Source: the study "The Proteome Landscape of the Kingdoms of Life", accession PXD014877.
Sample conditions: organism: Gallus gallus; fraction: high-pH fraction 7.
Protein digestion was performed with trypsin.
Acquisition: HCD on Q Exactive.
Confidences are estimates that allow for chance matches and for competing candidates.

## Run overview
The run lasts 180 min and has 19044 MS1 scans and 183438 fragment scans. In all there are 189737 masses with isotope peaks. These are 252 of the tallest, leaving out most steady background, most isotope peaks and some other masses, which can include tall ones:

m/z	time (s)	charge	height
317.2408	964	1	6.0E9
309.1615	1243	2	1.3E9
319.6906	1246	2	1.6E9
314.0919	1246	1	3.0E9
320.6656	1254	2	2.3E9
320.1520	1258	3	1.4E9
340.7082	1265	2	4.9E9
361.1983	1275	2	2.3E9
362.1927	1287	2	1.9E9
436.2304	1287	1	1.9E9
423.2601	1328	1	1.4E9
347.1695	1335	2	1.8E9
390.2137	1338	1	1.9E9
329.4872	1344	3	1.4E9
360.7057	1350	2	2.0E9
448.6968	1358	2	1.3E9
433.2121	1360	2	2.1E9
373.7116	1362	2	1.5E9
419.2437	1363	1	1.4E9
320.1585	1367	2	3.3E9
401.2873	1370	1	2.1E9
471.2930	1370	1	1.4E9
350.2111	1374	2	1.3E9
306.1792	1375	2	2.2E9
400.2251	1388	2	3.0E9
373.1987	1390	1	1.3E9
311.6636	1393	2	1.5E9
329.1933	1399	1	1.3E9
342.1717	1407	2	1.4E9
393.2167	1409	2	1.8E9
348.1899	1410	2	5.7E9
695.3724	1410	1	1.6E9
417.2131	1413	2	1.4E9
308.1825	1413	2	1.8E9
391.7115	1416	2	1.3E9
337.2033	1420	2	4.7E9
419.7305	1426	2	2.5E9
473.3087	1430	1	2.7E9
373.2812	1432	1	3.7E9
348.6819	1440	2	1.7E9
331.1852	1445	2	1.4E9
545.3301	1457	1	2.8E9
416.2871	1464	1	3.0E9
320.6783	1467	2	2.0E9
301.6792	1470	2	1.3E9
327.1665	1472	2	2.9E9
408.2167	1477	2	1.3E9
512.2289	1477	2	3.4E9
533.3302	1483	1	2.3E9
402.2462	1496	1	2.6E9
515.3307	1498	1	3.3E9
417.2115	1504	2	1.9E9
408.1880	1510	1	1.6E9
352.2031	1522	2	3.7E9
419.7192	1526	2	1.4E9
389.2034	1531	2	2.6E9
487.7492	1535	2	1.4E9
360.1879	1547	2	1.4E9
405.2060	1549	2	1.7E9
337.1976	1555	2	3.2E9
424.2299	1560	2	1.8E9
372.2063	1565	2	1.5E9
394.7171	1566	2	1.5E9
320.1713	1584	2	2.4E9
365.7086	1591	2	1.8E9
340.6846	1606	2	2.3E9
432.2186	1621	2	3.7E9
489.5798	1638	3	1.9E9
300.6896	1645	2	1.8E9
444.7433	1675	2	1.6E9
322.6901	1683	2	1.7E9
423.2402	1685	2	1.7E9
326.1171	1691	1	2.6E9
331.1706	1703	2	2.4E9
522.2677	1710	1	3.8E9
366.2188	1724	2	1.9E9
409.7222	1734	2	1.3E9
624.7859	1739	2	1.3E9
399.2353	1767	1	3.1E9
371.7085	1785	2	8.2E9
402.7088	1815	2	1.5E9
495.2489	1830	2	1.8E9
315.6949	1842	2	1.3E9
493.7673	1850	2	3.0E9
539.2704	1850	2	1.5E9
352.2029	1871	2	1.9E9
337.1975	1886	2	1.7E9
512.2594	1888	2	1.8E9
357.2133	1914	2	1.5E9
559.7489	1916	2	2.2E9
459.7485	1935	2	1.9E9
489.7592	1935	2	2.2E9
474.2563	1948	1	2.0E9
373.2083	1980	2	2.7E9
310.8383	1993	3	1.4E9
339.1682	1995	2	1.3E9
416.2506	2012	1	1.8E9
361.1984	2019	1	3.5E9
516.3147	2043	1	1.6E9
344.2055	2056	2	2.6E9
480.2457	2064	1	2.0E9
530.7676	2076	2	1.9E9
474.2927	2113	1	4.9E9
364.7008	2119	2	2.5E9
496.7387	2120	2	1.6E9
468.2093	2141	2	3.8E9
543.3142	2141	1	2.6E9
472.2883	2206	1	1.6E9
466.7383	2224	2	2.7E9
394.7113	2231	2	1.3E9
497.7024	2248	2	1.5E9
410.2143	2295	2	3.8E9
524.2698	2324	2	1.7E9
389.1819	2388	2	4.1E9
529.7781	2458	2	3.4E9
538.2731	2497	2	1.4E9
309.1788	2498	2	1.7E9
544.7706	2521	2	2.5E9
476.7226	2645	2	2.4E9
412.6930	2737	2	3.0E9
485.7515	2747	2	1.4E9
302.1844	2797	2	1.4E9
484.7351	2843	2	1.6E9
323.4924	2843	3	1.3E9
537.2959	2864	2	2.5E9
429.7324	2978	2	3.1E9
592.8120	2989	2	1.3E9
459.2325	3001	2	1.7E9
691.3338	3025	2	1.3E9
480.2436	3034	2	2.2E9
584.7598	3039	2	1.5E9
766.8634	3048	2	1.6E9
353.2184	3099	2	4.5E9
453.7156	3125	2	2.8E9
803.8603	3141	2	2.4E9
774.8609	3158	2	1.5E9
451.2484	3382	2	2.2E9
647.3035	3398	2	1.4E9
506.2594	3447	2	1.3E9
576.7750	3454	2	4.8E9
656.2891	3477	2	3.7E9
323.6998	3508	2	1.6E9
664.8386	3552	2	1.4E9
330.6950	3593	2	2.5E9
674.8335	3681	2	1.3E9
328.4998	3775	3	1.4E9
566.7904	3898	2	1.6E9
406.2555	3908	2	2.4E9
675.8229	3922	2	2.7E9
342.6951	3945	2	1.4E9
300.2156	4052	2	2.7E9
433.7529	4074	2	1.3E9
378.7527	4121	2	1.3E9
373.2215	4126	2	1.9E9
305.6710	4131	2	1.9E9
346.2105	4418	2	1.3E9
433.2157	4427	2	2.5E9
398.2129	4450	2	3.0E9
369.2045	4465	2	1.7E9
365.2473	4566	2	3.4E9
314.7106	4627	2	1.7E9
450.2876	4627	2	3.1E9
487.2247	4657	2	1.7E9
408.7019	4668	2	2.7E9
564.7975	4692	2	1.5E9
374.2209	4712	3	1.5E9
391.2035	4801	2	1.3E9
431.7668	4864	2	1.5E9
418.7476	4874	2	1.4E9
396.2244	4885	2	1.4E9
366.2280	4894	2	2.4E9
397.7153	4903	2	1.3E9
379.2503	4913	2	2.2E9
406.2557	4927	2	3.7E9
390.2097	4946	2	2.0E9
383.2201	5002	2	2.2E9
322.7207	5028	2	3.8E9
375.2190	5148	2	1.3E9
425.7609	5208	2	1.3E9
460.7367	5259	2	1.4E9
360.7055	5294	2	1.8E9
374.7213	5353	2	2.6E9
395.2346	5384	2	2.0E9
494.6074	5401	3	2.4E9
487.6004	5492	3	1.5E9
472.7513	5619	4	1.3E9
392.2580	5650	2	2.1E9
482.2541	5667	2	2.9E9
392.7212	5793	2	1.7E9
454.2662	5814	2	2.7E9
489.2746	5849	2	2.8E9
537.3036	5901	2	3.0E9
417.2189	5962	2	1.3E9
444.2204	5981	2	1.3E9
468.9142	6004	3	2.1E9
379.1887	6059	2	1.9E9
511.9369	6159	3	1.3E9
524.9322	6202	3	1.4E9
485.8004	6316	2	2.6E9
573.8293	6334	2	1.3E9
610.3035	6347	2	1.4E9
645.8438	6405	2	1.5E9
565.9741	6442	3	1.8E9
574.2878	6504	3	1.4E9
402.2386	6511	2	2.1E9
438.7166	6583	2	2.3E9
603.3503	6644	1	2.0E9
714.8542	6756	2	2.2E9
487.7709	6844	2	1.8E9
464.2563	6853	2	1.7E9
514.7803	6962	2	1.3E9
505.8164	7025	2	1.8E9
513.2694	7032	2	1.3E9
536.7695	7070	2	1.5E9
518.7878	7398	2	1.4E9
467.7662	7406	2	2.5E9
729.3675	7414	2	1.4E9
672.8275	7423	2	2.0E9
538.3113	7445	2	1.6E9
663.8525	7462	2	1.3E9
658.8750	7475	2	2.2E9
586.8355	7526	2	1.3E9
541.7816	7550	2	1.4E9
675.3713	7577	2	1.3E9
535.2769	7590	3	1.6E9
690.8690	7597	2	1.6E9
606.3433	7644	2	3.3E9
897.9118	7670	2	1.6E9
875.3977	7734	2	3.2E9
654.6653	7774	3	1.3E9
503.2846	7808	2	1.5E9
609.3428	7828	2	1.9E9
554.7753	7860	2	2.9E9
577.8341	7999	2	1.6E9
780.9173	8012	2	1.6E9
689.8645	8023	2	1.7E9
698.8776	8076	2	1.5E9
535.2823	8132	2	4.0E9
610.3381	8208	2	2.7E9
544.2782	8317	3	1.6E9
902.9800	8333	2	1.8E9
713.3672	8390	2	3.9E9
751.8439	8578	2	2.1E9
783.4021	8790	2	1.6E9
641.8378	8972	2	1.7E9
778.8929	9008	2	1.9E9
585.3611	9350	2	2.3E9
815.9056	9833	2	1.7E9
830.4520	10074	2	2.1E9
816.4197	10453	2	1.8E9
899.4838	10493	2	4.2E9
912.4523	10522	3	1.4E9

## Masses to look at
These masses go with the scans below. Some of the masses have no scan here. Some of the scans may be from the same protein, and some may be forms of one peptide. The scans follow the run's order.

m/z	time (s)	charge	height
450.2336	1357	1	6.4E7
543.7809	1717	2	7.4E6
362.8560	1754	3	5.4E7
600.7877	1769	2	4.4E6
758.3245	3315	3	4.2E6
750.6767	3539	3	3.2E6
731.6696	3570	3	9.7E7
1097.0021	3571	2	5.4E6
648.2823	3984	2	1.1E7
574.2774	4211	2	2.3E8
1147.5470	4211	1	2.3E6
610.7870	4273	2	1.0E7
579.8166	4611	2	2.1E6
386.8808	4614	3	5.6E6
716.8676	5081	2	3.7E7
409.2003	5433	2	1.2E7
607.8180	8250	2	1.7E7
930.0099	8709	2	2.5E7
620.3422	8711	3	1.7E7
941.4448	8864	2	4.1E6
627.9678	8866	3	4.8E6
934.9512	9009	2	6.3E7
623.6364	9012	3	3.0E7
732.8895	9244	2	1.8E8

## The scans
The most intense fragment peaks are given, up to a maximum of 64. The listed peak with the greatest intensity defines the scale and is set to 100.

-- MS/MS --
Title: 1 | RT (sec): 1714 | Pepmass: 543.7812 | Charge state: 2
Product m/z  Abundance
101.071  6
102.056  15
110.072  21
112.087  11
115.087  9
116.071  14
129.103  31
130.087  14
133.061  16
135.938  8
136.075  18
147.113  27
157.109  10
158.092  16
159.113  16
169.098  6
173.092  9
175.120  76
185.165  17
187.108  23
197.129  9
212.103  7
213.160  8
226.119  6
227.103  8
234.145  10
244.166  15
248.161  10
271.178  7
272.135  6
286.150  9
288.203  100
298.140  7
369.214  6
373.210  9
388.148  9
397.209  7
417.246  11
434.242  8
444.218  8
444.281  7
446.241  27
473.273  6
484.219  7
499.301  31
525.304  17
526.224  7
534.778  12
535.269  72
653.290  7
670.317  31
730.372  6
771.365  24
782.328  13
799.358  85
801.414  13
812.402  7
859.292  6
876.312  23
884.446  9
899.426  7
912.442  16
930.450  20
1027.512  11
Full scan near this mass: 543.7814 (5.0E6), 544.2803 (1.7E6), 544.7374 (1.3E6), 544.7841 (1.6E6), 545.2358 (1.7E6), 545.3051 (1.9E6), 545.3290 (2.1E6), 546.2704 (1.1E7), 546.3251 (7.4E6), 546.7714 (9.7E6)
Top hit: REASPEEIR (0.99)
From: DnaJ homolog subfamily C member 9 (DNAJC9, E1C8S9)
Fragment assignments: imm(E) 102.056; imm(R-NH3) 112.087; y1-H2O 157.109; y1-NH3 158.092; y1 175.120; int(PE) 227.103; y2-NH3 271.178; b2 286.150; y2 288.203; y3 417.246; b4 444.218; p-H2O++ 534.778; p-NH3++ 535.269; b6-NH3 653.290; b6 670.317; y6 730.372; a7 771.365; b7-NH3 782.328; b7 799.358; y7 801.414; a8 884.446; b8 912.442; y8 930.450

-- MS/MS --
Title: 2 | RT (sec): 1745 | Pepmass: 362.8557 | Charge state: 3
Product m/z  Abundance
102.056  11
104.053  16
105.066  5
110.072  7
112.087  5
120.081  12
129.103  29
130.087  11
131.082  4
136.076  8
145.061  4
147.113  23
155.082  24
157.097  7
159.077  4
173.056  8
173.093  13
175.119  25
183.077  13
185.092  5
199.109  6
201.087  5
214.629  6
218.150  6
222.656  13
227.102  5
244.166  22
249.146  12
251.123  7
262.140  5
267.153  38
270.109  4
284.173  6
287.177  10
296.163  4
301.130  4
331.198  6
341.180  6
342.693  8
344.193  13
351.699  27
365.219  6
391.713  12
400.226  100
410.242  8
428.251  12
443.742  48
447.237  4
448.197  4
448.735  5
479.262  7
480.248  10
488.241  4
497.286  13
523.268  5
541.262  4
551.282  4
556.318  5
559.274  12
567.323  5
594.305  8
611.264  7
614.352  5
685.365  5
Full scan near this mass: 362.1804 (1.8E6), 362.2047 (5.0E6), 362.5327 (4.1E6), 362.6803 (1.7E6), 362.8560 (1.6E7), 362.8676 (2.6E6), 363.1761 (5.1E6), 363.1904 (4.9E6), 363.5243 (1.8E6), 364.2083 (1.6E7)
Top hit: EASPEEIRR (0.99)
From: DnaJ homolog subfamily C member 9 (DNAJC9, E1C8S9)
Fragment assignments: a1 102.056; imm(R-NH3) 112.087; int(AS-CO) 131.082; int(SP-CO) 157.097; int(AS) 159.077; a2 173.093; y1 175.119; b2-H2O 183.077; int(SP) 185.092; int(PE-CO) 199.109; b2 201.087; y3++ 222.656; int(PE) 227.102; y6+++ 267.153; b3-H2O 270.109; y4++ 287.177; y7+++ 296.163; y5-H2O++ 342.693; y5++ 351.699; y6-NH3++ 391.713; y6++ 400.226; y7++ 443.742; y8++ 479.262; y4-NH3 556.318; y5-NH3 685.365

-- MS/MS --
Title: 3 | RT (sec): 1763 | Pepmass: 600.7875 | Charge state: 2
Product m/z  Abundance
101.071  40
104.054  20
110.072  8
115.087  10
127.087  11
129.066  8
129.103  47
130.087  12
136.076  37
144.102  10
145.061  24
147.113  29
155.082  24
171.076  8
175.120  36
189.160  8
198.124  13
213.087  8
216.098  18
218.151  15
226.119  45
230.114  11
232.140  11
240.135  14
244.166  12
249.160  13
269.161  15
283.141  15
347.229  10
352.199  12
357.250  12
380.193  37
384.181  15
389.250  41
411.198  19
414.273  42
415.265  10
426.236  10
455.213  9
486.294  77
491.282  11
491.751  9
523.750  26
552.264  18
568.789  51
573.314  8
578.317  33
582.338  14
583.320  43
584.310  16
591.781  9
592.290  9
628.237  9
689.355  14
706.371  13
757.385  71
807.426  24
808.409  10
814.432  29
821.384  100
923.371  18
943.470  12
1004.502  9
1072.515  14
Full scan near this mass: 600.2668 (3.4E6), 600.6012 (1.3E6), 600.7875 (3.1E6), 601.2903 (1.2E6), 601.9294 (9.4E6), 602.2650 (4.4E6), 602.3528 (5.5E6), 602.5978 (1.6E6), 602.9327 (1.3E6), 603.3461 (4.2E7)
Top hit: PGPQPM(ox)AETTR (0.45) / none of these (0.55)
From: Beta-arrestin-1 (LOC107051449, A0A8V0XCX3), if the peptide is right
Fragment assignments: imm(Q) 101.071; imm(M) 104.054; a2 127.087; b2 155.082; y1 175.120; int(GPQ) 283.141; a4 352.199; b4 380.193; y7++ 411.198; y9-CH4SO++ 491.751; y9++ 523.750; y10++ 552.264; p-CH4SO++ 568.789; p-H2O++ 591.781; y7-CH4SO 757.385; y7 821.384

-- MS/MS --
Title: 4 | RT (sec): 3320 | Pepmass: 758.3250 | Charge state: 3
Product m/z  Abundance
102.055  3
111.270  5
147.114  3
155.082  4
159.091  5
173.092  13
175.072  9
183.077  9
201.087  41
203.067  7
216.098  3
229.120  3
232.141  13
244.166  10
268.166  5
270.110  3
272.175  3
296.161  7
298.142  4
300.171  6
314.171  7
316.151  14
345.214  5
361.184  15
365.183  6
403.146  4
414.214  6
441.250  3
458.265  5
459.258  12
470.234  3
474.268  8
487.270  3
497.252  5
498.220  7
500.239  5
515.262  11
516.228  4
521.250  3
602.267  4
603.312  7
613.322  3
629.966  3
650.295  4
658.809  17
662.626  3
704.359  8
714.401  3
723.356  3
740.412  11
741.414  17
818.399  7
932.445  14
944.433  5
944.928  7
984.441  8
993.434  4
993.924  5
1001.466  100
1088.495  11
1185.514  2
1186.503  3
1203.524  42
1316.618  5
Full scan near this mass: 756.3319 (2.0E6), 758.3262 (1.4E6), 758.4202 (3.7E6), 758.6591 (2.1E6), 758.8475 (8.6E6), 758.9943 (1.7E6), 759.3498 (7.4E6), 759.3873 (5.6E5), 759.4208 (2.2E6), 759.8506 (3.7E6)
Top hit: EASPGQTHPEEEEEAQS(ph)PLK (0.35) / none of these (0.65)
From: non-specific serine/threonine protein kinase (SRPK1, A0A8V1A1P3), if the peptide is right
Fragment assignments: a1 102.055; y1 147.114; a2 173.092; b2-H2O 183.077; b2 201.087; b3-H2O 270.110; y17+++ 662.626; y6 723.356; y17-H3PO4++ 944.433; y17-H3PO4++ M+1 944.928; y17-H2O++ 984.441; y17++ 993.434

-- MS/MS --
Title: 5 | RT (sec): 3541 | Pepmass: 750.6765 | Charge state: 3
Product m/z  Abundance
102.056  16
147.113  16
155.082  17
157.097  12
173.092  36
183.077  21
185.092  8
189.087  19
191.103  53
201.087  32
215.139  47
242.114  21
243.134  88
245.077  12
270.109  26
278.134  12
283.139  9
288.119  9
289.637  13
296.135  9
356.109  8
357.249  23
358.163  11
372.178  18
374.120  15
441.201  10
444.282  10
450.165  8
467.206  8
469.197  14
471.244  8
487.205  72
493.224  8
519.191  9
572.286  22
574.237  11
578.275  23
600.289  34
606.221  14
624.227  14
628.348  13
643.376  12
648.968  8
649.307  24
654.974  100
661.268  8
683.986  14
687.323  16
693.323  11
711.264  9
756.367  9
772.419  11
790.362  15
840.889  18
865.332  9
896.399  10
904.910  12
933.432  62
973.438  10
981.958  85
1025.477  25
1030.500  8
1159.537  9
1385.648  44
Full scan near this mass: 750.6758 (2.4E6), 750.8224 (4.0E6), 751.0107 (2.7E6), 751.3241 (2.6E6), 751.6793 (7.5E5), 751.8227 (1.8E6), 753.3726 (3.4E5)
Top hit: EASPGQTH(cam)PEEEEEAQSPLK (0.90)
From: non-specific serine/threonine protein kinase (SRPK1, A0A8V1A1P3)
Fragment assignments: a1 102.056; y1 147.113; a2 173.092; b2-H2O 183.077; b2 201.087; int(SPG) 242.114; b3-H2O 270.109; int(PGQ) 283.139; b3 288.119; y3 357.249; y4 444.282; y6 643.376; y17+++ 654.974; y18+++ 683.986; y12++ 693.323; y7 772.419; y13++ 790.362; y14++ 840.889; y15-NH3++ 896.399; y15++ 904.910; y16++ 933.432; y17-NH3++ 973.438; y17++ 981.958; y18++ 1025.477; y9 1030.500; y10 1159.537; y12 1385.648

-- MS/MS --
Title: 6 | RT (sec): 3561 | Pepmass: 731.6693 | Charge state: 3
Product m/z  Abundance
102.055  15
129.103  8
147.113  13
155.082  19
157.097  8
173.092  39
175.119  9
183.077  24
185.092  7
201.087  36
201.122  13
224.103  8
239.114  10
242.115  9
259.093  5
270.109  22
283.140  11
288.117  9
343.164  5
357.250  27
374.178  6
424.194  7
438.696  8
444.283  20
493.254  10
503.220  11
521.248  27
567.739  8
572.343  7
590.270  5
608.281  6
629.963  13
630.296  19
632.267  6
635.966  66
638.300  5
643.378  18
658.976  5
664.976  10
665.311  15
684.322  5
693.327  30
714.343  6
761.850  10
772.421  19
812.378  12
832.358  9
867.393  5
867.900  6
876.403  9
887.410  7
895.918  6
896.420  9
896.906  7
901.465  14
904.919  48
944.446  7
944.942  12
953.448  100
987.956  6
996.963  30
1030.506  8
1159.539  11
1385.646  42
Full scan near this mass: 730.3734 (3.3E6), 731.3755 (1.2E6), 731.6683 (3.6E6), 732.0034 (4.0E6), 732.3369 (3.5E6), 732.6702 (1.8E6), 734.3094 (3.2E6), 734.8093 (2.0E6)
Relative to scan 5, the neutral mass is about 57.02 Da lighter. The peaks in common include scan 5's y3, y4, y6, y7, y9, y10, y12 and y12++. Shifted by that mass, divided by the ion's charge: that scan's y13++ to 761.850, y14++ to 812.378, y15++ to 876.403, y16++ to 904.919, y17++ to 953.448.
Top hit: EASPGQTHPEEEEEAQSPLK (0.99)
From: non-specific serine/threonine protein kinase (SRPK1, A0A8V1A1P3)
Fragment assignments: a1 102.055; y1-H2O 129.103; y1 147.113; int(PG) 155.082; int(SP-CO) 157.097; a2 173.092; b2-H2O 183.077; int(SP) 185.092; b2 201.087; int(SPG-H2O) 224.103; int(TH) 239.114; int(SPG) 242.115; int(EE) 259.093; b3-H2O 270.109; int(PGQ) 283.140; b3 288.117; y3 357.250; int(GQTH) 424.194; y4 444.283; int(PGQTH) 521.248; y5 572.343; y17+++ 635.966; y6 643.378; y18+++ 664.976; y18+++ M+1 665.311; y12-H2O++ 684.322; y12++ 693.327; y13++ 761.850; y7 772.421; y14++ 812.378; y15-NH3++ 867.900; y15++ 876.403; b9-H2O 887.410; y16-H2O++ 895.918; y16-H2O++ M+1 896.420; y8 901.465; y16++ 904.919; y17-H2O++ 944.446; y17-NH3++ 944.942; y17++ 953.448; y18-H2O++ 987.956; y18++ 996.963; y9 1030.506; y10 1159.539; y12 1385.646

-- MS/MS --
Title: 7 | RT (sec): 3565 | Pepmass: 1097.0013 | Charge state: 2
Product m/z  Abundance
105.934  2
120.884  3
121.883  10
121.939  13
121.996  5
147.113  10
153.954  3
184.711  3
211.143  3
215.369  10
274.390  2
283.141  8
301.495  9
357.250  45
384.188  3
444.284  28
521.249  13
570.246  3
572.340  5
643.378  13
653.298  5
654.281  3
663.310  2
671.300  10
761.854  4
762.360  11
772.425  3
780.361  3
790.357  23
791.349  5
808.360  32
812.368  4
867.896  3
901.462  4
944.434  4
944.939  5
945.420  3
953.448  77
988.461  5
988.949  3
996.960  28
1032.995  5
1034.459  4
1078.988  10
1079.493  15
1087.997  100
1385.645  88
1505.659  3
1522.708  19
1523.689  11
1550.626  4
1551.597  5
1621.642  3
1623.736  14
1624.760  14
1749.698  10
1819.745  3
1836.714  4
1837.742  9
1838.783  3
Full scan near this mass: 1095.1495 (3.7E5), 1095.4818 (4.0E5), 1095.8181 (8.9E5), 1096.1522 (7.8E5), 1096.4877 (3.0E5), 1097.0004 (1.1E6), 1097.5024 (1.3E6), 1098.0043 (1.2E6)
Same neutral mass as scan 6, in a different charge state and at about the same time. The peaks in common include scan 6's y6, y7, y8, y12, y13++, y14++, y17++ and y18++.
Top hit: EASPGQTHPEEEEEAQSPLK (0.99)
From: non-specific serine/threonine protein kinase (SRPK1, A0A8V1A1P3)
Fragment assignments: y1 147.113; int(PL) 211.143; int(PGQ) 283.141; y3 357.250; int(PGQT) 384.188; y4 444.284; int(PGQTH) 521.249; b6 570.246; y5 572.340; y6 643.378; b7-H2O 653.298; b7-NH3 654.281; b7 671.300; y13++ 761.854; y7 772.425; a8 780.361; b8-H2O 790.357; b8 808.360; y14++ 812.368; y15-NH3++ 867.896; y8 901.462; y17-H2O++ 944.434; y17-NH3++ 944.939; y17++ 953.448; y18-NH3++ 988.461; y18++ 996.960; b10 1034.459; p-H2O++ 1087.997; y12 1385.645; y13-NH3 1505.659; y13 1522.708; b14 1550.626; b15 1621.642; y14 1623.736; b16 1749.698; b17-NH3 1819.745

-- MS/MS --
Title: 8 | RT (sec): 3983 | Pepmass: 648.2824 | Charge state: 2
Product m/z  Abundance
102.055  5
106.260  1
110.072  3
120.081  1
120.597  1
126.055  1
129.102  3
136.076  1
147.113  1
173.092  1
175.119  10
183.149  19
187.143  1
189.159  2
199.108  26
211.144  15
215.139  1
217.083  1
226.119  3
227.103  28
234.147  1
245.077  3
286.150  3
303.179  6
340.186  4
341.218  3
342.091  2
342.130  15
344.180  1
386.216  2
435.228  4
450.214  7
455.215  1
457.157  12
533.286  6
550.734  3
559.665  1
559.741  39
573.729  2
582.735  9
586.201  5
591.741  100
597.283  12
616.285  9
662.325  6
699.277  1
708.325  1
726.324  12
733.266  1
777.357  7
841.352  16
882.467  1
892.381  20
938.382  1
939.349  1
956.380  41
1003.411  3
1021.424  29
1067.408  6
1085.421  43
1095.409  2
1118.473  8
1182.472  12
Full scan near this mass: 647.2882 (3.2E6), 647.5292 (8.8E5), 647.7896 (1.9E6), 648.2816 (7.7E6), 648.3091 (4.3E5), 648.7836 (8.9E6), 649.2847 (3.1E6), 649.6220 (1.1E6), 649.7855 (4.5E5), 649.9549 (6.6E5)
Top hit: LPEDDEFM(ox)QR (0.99)
From: Coiled-coil domain-containing protein 93 (CCDC93, Q5ZKI4)
Fragment assignments: imm(E) 102.055; imm(F) 120.081; y1 175.119; a2 183.149; int(PE-CO) 199.108; b2 211.144; int(ED-CO) 217.083; int(PE) 227.103; int(ED) 245.077; y2-NH3 286.150; y2 303.179; b3 340.186; int(PED) 342.130; y3-CH4SO 386.216; y3 450.214; b4 455.215; int(PEDD) 457.157; y4-CH4SO 533.286; y9-CH4SO++ 559.741; y9-H2O++ 582.735; int(PEDDE) 586.201; y9++ 591.741; y4 597.283; p-CH4SO++ 616.285; y5-CH4SO 662.325; b6 699.277; y5 726.324; int(PEDDEF) 733.266; y6-CH4SO 777.357; y6 841.352; y7-CH4SO 892.381; y7-NH3 939.349; y7 956.380; y8-CH4SO 1021.424; y8-H2O 1067.408; y8 1085.421; y9-CH4SO 1118.473; y9 1182.472

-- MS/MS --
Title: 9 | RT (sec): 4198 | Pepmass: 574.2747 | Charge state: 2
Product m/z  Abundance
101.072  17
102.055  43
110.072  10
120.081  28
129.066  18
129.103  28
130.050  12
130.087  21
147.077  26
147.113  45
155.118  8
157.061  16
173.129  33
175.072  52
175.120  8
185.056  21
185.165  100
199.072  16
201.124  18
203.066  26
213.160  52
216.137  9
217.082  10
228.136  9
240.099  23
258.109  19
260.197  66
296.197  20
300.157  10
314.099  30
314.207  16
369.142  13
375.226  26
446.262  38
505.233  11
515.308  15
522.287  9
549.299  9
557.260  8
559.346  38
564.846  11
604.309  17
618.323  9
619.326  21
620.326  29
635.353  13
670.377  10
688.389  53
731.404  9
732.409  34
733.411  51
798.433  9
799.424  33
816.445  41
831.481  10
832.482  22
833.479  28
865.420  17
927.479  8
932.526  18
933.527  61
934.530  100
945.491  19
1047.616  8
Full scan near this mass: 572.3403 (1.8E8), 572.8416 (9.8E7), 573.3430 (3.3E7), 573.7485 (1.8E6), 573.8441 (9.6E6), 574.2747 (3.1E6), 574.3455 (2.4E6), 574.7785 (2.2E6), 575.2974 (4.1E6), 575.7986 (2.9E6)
Top hit: DSEQELADIK (0.99)
From: DnaJ homolog subfamily C member 9 (DNAJC9, E1C8S9)
Fragment assignments: imm(Q) 101.072; imm(E) 102.055; y1-H2O 129.103; y1-NH3 130.087; y1 147.113; a2 175.072; b2-H2O 185.056; b2 203.066; y2 260.197; int(LAD) 300.157; b3-H2O 314.099; y3 375.226; y4 446.262; y5 559.346; y6-H2O 670.377; y6 688.389; y7-H2O 798.433; y7-NH3 799.424; y7 816.445; y8-H2O 927.479; y8 945.491

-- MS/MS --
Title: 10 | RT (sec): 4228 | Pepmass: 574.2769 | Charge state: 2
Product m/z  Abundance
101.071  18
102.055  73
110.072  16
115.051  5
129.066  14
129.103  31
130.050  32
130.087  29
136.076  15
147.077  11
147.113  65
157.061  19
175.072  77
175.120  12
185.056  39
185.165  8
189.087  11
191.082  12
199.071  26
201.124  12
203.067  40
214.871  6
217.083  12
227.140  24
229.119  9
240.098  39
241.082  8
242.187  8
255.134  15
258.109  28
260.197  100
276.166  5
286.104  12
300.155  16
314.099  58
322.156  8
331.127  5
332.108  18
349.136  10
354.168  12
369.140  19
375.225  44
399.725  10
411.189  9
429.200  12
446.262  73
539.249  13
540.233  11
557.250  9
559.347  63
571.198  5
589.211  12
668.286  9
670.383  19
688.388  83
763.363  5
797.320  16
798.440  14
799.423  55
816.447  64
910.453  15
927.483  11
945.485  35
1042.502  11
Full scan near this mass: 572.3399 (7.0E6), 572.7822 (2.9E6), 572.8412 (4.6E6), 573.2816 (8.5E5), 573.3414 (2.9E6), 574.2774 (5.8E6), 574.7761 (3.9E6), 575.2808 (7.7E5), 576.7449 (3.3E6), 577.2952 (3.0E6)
Same precursor as scan 9. Shared peaks include scan 9's y1, y2, y3, y4, y5, y6, y7 and y8.
Top hit: DSEQELADIK (0.99)
From: DnaJ homolog subfamily C member 9 (DNAJC9, E1C8S9)
Fragment assignments: imm(Q) 101.071; imm(E) 102.055; y1-H2O 129.103; y1-NH3 130.087; y1 147.113; a2 175.072; b2-H2O 185.056; int(SE-CO) 189.087; int(SE-H2O) 199.071; int(DI-CO) 201.124; b2 203.067; int(SE) 217.083; int(DI) 229.119; int(EQ-H2O) 240.098; y2-H2O 242.187; int(EQ) 258.109; y2 260.197; int(LAD) 300.155; b3-H2O 314.099; b3 332.108; y3 375.225; y7-H2O++ 399.725; int(ELAD) 429.200; y4 446.262; y5 559.347; b5-H2O 571.198; b5 589.211; y6-H2O 670.383; y6 688.388; y7-H2O 798.440; y7-NH3 799.423; y7 816.447; y8-H2O 927.483; y8 945.485

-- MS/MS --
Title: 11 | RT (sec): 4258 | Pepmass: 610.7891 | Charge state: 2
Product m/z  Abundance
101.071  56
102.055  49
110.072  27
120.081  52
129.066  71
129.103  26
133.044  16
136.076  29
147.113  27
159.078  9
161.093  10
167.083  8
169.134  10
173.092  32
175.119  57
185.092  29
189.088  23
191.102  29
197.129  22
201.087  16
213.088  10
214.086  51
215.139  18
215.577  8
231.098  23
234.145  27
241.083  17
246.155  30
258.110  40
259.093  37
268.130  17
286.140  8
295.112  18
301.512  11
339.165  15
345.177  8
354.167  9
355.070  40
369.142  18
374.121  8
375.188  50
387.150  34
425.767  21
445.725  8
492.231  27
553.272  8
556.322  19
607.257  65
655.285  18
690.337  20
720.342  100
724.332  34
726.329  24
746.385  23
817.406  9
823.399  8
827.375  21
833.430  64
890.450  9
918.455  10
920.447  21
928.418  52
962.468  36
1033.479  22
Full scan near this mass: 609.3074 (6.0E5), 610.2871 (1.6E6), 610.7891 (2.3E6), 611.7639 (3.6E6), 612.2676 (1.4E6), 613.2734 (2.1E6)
Top hit: GAEEILDEESK with an M+1 precursor (0.99)
From: Coiled-coil domain-containing protein 93 (CCDC93, Q5ZKI4)
Fragment assignments: a2 101.071; imm(E) 102.055; b2 129.066; y1-H2O 129.103; y1 147.113; y2 234.145; b3 258.110; y3-H2O 345.177; b4-H2O 369.142; int(DEE) 374.121; b4 387.150; y4 492.231; y5 607.257; y6 720.342; y7 833.430; y8 962.468

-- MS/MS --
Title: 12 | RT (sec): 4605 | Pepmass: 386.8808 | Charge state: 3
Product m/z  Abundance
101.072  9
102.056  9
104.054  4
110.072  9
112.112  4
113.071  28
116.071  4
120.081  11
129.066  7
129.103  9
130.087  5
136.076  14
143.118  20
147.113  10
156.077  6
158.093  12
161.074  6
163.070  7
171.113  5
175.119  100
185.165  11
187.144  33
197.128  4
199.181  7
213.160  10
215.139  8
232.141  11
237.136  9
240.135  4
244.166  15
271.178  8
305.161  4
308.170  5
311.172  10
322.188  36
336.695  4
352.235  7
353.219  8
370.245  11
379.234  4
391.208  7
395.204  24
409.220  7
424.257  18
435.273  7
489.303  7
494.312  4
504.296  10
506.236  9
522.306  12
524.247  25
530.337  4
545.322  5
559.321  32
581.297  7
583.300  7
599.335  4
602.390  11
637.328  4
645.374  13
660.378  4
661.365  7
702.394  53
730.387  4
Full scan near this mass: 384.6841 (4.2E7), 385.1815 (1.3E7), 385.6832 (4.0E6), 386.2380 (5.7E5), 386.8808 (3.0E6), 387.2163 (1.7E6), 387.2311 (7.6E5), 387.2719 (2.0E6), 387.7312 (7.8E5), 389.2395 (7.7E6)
Top hit: VHATLLEYGR (0.99)
From: Coiled-coil domain-containing protein 93 (CCDC93, Q5ZKI4)
Fragment assignments: imm(E) 102.056; imm(H) 110.072; imm(Y) 136.076; y1-NH3 158.093; y1 175.119; y2 232.141; b2 237.136; b3 308.170; b4-H2O 391.208; y3 395.204; b4 409.220; a5 494.312; b5-H2O 504.296; y4-H2O 506.236; b5 522.306; y4 524.247; y5 637.328

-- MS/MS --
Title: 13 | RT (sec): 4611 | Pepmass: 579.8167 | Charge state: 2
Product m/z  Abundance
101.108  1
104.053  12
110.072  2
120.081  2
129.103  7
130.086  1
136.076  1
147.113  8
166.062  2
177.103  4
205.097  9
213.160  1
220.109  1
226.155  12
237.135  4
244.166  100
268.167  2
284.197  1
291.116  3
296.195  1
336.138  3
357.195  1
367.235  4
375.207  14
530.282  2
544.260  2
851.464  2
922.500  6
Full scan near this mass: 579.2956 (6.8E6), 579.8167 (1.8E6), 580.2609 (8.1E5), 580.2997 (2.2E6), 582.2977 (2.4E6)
Top hit: VHATLLEYGR (0.90)
From: Coiled-coil domain-containing protein 93 (CCDC93, Q5ZKI4)
Fragment assignments: imm(H) 110.072; imm(Y) 136.076; b2 237.135; y9++ 530.282; y7 851.464; y8 922.500

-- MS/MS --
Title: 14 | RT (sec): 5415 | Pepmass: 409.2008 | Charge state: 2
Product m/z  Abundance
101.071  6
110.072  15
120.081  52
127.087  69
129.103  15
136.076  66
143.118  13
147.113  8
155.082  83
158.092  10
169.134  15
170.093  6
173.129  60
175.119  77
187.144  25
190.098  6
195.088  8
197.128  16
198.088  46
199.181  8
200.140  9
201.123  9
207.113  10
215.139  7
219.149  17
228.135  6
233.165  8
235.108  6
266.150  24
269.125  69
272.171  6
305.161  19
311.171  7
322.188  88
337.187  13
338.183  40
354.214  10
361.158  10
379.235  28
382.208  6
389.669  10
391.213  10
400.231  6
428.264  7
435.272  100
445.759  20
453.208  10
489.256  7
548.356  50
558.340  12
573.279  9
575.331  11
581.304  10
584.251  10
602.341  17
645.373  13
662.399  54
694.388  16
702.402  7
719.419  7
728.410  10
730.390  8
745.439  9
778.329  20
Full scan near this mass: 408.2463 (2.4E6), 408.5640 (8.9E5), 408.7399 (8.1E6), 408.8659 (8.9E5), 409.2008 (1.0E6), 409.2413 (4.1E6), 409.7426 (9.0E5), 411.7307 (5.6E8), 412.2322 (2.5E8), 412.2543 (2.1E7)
Top hit: unassigned

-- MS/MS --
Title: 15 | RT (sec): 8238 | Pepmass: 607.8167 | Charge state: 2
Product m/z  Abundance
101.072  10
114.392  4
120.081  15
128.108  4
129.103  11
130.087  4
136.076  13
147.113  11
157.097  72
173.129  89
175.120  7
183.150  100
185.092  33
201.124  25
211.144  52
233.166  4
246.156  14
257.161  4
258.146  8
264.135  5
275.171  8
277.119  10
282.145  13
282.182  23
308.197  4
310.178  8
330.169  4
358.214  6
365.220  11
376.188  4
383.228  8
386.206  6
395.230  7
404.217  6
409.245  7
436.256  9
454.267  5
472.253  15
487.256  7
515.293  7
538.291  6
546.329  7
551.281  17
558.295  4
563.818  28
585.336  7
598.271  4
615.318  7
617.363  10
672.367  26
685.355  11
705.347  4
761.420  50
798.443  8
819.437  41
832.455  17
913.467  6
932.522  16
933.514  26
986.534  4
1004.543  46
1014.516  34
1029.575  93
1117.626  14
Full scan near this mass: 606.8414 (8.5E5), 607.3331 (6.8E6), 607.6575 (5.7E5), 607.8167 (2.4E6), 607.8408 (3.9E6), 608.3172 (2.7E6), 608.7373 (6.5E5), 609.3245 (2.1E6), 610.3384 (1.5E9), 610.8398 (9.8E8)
Top hit: TVTDIFEVYK (0.98)
From: Coiled-coil domain-containing protein 93 (CCDC93, Q5ZKI4)
Fragment assignments: imm(F) 120.081; y1-H2O 129.103; y1-NH3 130.087; imm(Y) 136.076; y1 147.113; a2 173.129; b2 201.124; y2 310.178; int(TDI) 330.169; int(DIF) 376.188; y3 409.245; y4 538.291; y5 685.355; y6 798.443; y7 913.467; y8 1014.516

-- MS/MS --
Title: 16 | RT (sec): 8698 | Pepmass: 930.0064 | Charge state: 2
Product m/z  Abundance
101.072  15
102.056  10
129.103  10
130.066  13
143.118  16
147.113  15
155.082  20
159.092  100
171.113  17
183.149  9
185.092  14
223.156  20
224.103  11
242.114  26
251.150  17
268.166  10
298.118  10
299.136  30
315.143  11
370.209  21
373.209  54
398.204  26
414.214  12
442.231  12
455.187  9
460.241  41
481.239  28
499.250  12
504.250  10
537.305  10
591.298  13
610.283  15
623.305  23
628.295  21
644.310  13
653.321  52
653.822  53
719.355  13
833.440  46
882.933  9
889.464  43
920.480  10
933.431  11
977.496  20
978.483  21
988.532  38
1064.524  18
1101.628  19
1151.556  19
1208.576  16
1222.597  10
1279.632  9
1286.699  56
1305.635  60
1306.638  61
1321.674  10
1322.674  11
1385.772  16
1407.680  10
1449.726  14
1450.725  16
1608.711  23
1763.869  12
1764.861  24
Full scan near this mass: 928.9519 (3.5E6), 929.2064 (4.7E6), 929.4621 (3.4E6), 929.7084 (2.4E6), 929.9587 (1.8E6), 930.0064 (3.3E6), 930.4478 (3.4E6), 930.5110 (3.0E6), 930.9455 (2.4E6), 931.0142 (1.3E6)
Top hit: LTASTVGQIVGLQSDEIK (0.99)
From: Coiled-coil domain-containing protein 93 (CCDC93, Q5ZKI4)
Fragment assignments: imm(Q) 101.072; imm(E) 102.056; y1-H2O 129.103; y1 147.113; b3-H2O 268.166; b4 373.209; y5 591.298; y6 719.355; y8 889.464; y9 988.532; y10 1101.628; y12 1286.699; y13 1385.772

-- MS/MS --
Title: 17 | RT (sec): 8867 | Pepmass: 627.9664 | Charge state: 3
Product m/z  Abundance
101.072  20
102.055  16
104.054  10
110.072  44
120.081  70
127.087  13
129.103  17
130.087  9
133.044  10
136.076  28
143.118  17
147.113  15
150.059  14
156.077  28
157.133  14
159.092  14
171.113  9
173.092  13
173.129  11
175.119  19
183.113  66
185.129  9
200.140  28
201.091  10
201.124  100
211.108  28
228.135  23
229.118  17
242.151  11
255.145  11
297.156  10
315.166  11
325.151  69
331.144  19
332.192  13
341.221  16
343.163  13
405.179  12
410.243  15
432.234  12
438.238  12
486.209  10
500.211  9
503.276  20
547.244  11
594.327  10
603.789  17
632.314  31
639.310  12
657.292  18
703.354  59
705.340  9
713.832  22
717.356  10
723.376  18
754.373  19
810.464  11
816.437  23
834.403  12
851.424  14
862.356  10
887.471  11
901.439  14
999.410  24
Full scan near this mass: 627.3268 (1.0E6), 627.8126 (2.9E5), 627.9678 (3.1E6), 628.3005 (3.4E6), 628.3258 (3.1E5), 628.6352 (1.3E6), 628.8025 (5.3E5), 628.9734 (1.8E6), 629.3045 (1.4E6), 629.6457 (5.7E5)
Top hit: EVNLLNSIHDNFHQAM (0.99)
From: Coiled-coil domain-containing protein 93 (CCDC93, Q5ZKI4)
Fragment assignments: imm(Q) 101.072; a1 102.055; imm(M) 104.054; imm(H) 110.072; imm(F) 120.081; y1 150.059; a2 201.124; b2-H2O 211.108; b2 229.118; a3 315.166; b3-H2O 325.151; y3-H2O 331.144; int(NLL) 341.221; b3 343.163; b4-H2O 438.238; y4 486.209; y8++ 500.211; y11++ 657.292; y12++ 713.832; y7 862.356; y8 999.410

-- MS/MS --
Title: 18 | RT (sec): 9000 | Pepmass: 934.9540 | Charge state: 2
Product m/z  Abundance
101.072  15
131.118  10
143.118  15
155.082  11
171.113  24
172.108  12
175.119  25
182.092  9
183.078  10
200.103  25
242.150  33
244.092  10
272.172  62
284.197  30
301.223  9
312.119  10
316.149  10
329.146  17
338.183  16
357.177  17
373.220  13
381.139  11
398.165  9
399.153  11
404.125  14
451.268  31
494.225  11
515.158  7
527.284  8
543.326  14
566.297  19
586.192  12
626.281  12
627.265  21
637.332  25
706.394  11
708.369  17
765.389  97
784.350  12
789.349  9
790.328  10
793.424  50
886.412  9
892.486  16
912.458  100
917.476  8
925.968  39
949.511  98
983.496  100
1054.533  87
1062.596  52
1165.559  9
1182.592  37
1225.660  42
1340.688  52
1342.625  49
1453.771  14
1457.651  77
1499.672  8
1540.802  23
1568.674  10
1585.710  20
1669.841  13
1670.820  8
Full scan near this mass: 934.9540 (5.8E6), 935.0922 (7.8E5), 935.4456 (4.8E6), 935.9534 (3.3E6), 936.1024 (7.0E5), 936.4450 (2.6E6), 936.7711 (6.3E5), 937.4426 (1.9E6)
Top hit: GLLQDC(cam)QAAFGAADLYR (0.99)
From: DnaJ homolog subfamily C member 9 (DNAJC9, E1C8S9)
Fragment assignments: imm(Q) 101.072; a2 143.118; b2 171.113; y1 175.119; int(LQ) 242.150; int(QD) 244.092; b3 284.197; y2 338.183; int(LQD) 357.177; int(QDC(cam)) 404.125; y3 451.268; b5 527.284; y4 566.297; y5 637.332; y6 708.369; y7 765.389; y14-H2O++ 784.350; b8 886.412; y8 912.458; y9 983.496; y10 1054.533; y11-NH3 1165.559; y11 1182.592; y12 1342.625; y13 1457.651; y14-NH3 1568.674; y14 1585.710
Another precursor seems to contribute: QAESLDYLGVSYGLTPR [z=2] - b2 200.103; y2 272.172; b3 329.146; y3 373.220; y5 543.326; y6 706.394; y7 793.424; y8 892.486; y9 949.511; y10 1062.596; y11 1225.660; y12 1340.688; y13 1453.771; y14 1540.802; y15 1669.841

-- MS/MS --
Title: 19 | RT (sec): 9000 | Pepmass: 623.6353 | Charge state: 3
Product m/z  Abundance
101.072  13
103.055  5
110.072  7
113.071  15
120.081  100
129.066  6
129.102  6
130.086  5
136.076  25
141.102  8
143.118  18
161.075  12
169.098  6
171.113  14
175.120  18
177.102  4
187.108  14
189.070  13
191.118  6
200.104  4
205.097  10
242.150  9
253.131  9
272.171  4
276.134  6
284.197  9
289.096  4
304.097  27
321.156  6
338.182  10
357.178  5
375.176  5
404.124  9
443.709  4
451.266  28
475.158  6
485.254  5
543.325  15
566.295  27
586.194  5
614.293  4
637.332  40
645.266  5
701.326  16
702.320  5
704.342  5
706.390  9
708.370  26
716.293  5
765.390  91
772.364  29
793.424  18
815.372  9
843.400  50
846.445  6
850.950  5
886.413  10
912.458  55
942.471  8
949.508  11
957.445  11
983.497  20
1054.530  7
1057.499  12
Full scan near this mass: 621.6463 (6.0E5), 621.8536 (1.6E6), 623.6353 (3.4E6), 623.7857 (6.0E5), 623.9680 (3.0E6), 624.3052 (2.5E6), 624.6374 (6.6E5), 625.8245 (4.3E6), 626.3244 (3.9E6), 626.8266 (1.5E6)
Same neutral mass as scan 18, in a different charge state and at about the same time. The peaks in common include that scan's y3, y4, y5, y6, y7, y8, y9 and y10.
Top hit: GLLQDC(cam)QAAFGAADLYR (0.99)
From: DnaJ homolog subfamily C member 9 (DNAJC9, E1C8S9)
Fragment assignments: imm(Q) 101.072; imm(F) 120.081; int(GA) 129.066; imm(Y) 136.076; a2 143.118; b2 171.113; y1 175.120; int(FG-CO) 177.102; int(FG) 205.097; int(LQ) 242.150; int(AFG) 276.134; b3 284.197; int(C(cam)Q) 289.096; y2-NH3 321.156; y2 338.182; int(LQD) 357.178; int(QDC(cam)) 404.124; y3 451.266; int(DC(cam)QA) 475.158; y4 566.295; y5 637.332; y6 708.370; y7 765.390; b7 815.372; b8 886.413; y8 912.458; b9 957.445; y9 983.497; y10 1054.530
Another precursor seems to contribute: QAESLDYLGVSYGLTPR [z=3] - b2 200.104; y2 272.171; y5 543.325; y6 706.390; y7 793.424; y9 949.508

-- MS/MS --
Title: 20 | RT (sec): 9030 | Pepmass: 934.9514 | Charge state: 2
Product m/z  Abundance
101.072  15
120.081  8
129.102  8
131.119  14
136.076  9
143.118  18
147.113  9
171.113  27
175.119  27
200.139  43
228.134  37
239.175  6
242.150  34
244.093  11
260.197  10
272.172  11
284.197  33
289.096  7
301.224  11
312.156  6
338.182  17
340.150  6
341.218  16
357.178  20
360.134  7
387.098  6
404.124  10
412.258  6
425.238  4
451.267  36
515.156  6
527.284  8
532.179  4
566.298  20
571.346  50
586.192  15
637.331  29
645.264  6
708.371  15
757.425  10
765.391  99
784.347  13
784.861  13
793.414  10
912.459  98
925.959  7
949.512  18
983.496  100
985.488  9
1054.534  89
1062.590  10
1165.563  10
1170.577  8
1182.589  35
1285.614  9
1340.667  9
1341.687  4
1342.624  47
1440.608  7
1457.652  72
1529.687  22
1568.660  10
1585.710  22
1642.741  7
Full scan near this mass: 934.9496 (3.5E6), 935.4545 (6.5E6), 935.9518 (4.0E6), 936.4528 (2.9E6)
Same neutral mass as scan 19, in a different charge state. The peaks in common include scan 19's y3, y4, y5, y6, y7, y8, y9 and y10.
Top hit: GLLQDC(cam)QAAFGAADLYR (0.99)
From: DnaJ homolog subfamily C member 9 (DNAJC9, E1C8S9)
Fragment assignments: imm(Q) 101.072; imm(F) 120.081; imm(Y) 136.076; a2 143.118; b2 171.113; y1 175.119; int(LQ) 242.150; int(QD) 244.093; b3 284.197; int(C(cam)Q) 289.096; y2 338.182; int(LQD) 357.178; int(C(cam)QA) 360.134; int(QDC(cam)) 404.124; b4 412.258; y3 451.267; b5 527.284; y4 566.298; y5 637.331; y6 708.371; y7 765.391; y14-H2O++ 784.347; y8 912.459; y9 983.496; y10 1054.534; y11-NH3 1165.563; y11 1182.589; b13-H2O 1285.614; y12 1342.624; y13 1457.652; y14 1585.710

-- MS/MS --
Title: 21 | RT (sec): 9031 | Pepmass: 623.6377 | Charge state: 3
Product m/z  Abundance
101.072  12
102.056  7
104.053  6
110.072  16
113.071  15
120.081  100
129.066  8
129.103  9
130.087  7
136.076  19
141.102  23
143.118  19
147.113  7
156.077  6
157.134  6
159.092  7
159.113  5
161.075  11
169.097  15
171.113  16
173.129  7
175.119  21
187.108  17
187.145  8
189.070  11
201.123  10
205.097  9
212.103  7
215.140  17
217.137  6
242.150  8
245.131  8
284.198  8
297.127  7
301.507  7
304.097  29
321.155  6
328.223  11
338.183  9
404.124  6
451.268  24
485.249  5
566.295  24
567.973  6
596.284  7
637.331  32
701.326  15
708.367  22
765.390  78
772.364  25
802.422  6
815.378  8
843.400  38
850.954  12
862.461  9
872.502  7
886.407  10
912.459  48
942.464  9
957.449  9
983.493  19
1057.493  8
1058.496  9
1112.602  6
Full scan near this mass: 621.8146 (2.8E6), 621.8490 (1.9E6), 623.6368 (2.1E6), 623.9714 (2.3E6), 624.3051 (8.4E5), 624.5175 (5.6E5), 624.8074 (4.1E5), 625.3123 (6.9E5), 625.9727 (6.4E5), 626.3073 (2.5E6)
The same neutral mass as scan 18, at another charge. The peaks in common include that scan's y2, y3, y4, y5, y6, y7, y8 and y9.
Top hit: GLLQDC(cam)QAAFGAADLYR (0.99)
From: DnaJ homolog subfamily C member 9 (DNAJC9, E1C8S9)
Fragment assignments: imm(Q) 101.072; imm(F) 120.081; int(GA) 129.066; imm(Y) 136.076; a2 143.118; b2 171.113; y1 175.119; int(FG) 205.097; int(LQ) 242.150; b3 284.198; y2-NH3 321.155; y2 338.183; int(QDC(cam)) 404.124; y3 451.268; y4 566.295; y5 637.331; y6 708.367; y7 765.390; b7 815.378; b8 886.407; y8 912.459; b9 957.449; y9 983.493

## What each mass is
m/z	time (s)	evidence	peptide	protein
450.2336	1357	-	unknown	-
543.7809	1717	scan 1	REASPEEIR	DNAJC9
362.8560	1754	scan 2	EASPEEIRR	DNAJC9
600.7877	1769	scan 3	PGPQPM(ox)AETTR (only a guess)	Beta-arrestin-1 (A0A8V0XCX3), if the peptide is right
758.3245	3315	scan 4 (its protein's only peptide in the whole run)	EASPGQTHPEEEEEAQS(ph)PLK (only a guess)	SRPK1, if the peptide is right (rests on one peptide)
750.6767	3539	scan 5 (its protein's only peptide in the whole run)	EASPGQTH(cam)PEEEEEAQSPLK	SRPK1 (rests on one peptide)
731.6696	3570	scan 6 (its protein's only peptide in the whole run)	EASPGQTHPEEEEEAQSPLK	SRPK1 (rests on one peptide)
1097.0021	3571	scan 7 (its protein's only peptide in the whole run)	EASPGQTHPEEEEEAQSPLK	SRPK1 (rests on one peptide)
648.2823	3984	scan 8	LPEDDEFM(ox)QR	CCDC93
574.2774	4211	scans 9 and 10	DSEQELADIK	DNAJC9
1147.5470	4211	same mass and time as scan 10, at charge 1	DSEQELADIK	DNAJC9
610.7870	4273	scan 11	GAEEILDEESK with an M+1 precursor	CCDC93
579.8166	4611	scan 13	VHATLLEYGR	CCDC93
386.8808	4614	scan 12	VHATLLEYGR	CCDC93
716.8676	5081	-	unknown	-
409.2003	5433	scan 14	unknown	-
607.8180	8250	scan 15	TVTDIFEVYK	CCDC93
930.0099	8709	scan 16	LTASTVGQIVGLQSDEIK	CCDC93
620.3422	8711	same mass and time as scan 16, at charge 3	LTASTVGQIVGLQSDEIK	CCDC93
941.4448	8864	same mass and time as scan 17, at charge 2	EVNLLNSIHDNFHQAM	CCDC93
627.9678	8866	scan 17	EVNLLNSIHDNFHQAM	CCDC93
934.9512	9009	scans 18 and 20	GLLQDC(cam)QAAFGAADLYR	DNAJC9
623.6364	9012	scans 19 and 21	GLLQDC(cam)QAAFGAADLYR	DNAJC9
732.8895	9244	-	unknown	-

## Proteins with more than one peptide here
- Scans 1, 2, 9, 10, 18, 19, 20 and 21: 4 peptides of DnaJ homolog subfamily C member 9 (DNAJC9, E1C8S9). These scans cover residues 2-18, 24-33 and 122-131 of its 260 residues.
- Scans 8, 11, 12, 13, 15, 16 and 17: 6 peptides of Coiled-coil domain-containing protein 93 (CCDC93, Q5ZKI4). These scans cover residues 152-161, 168-177, 187-207, 271-288 and 521-536 of its 617 residues.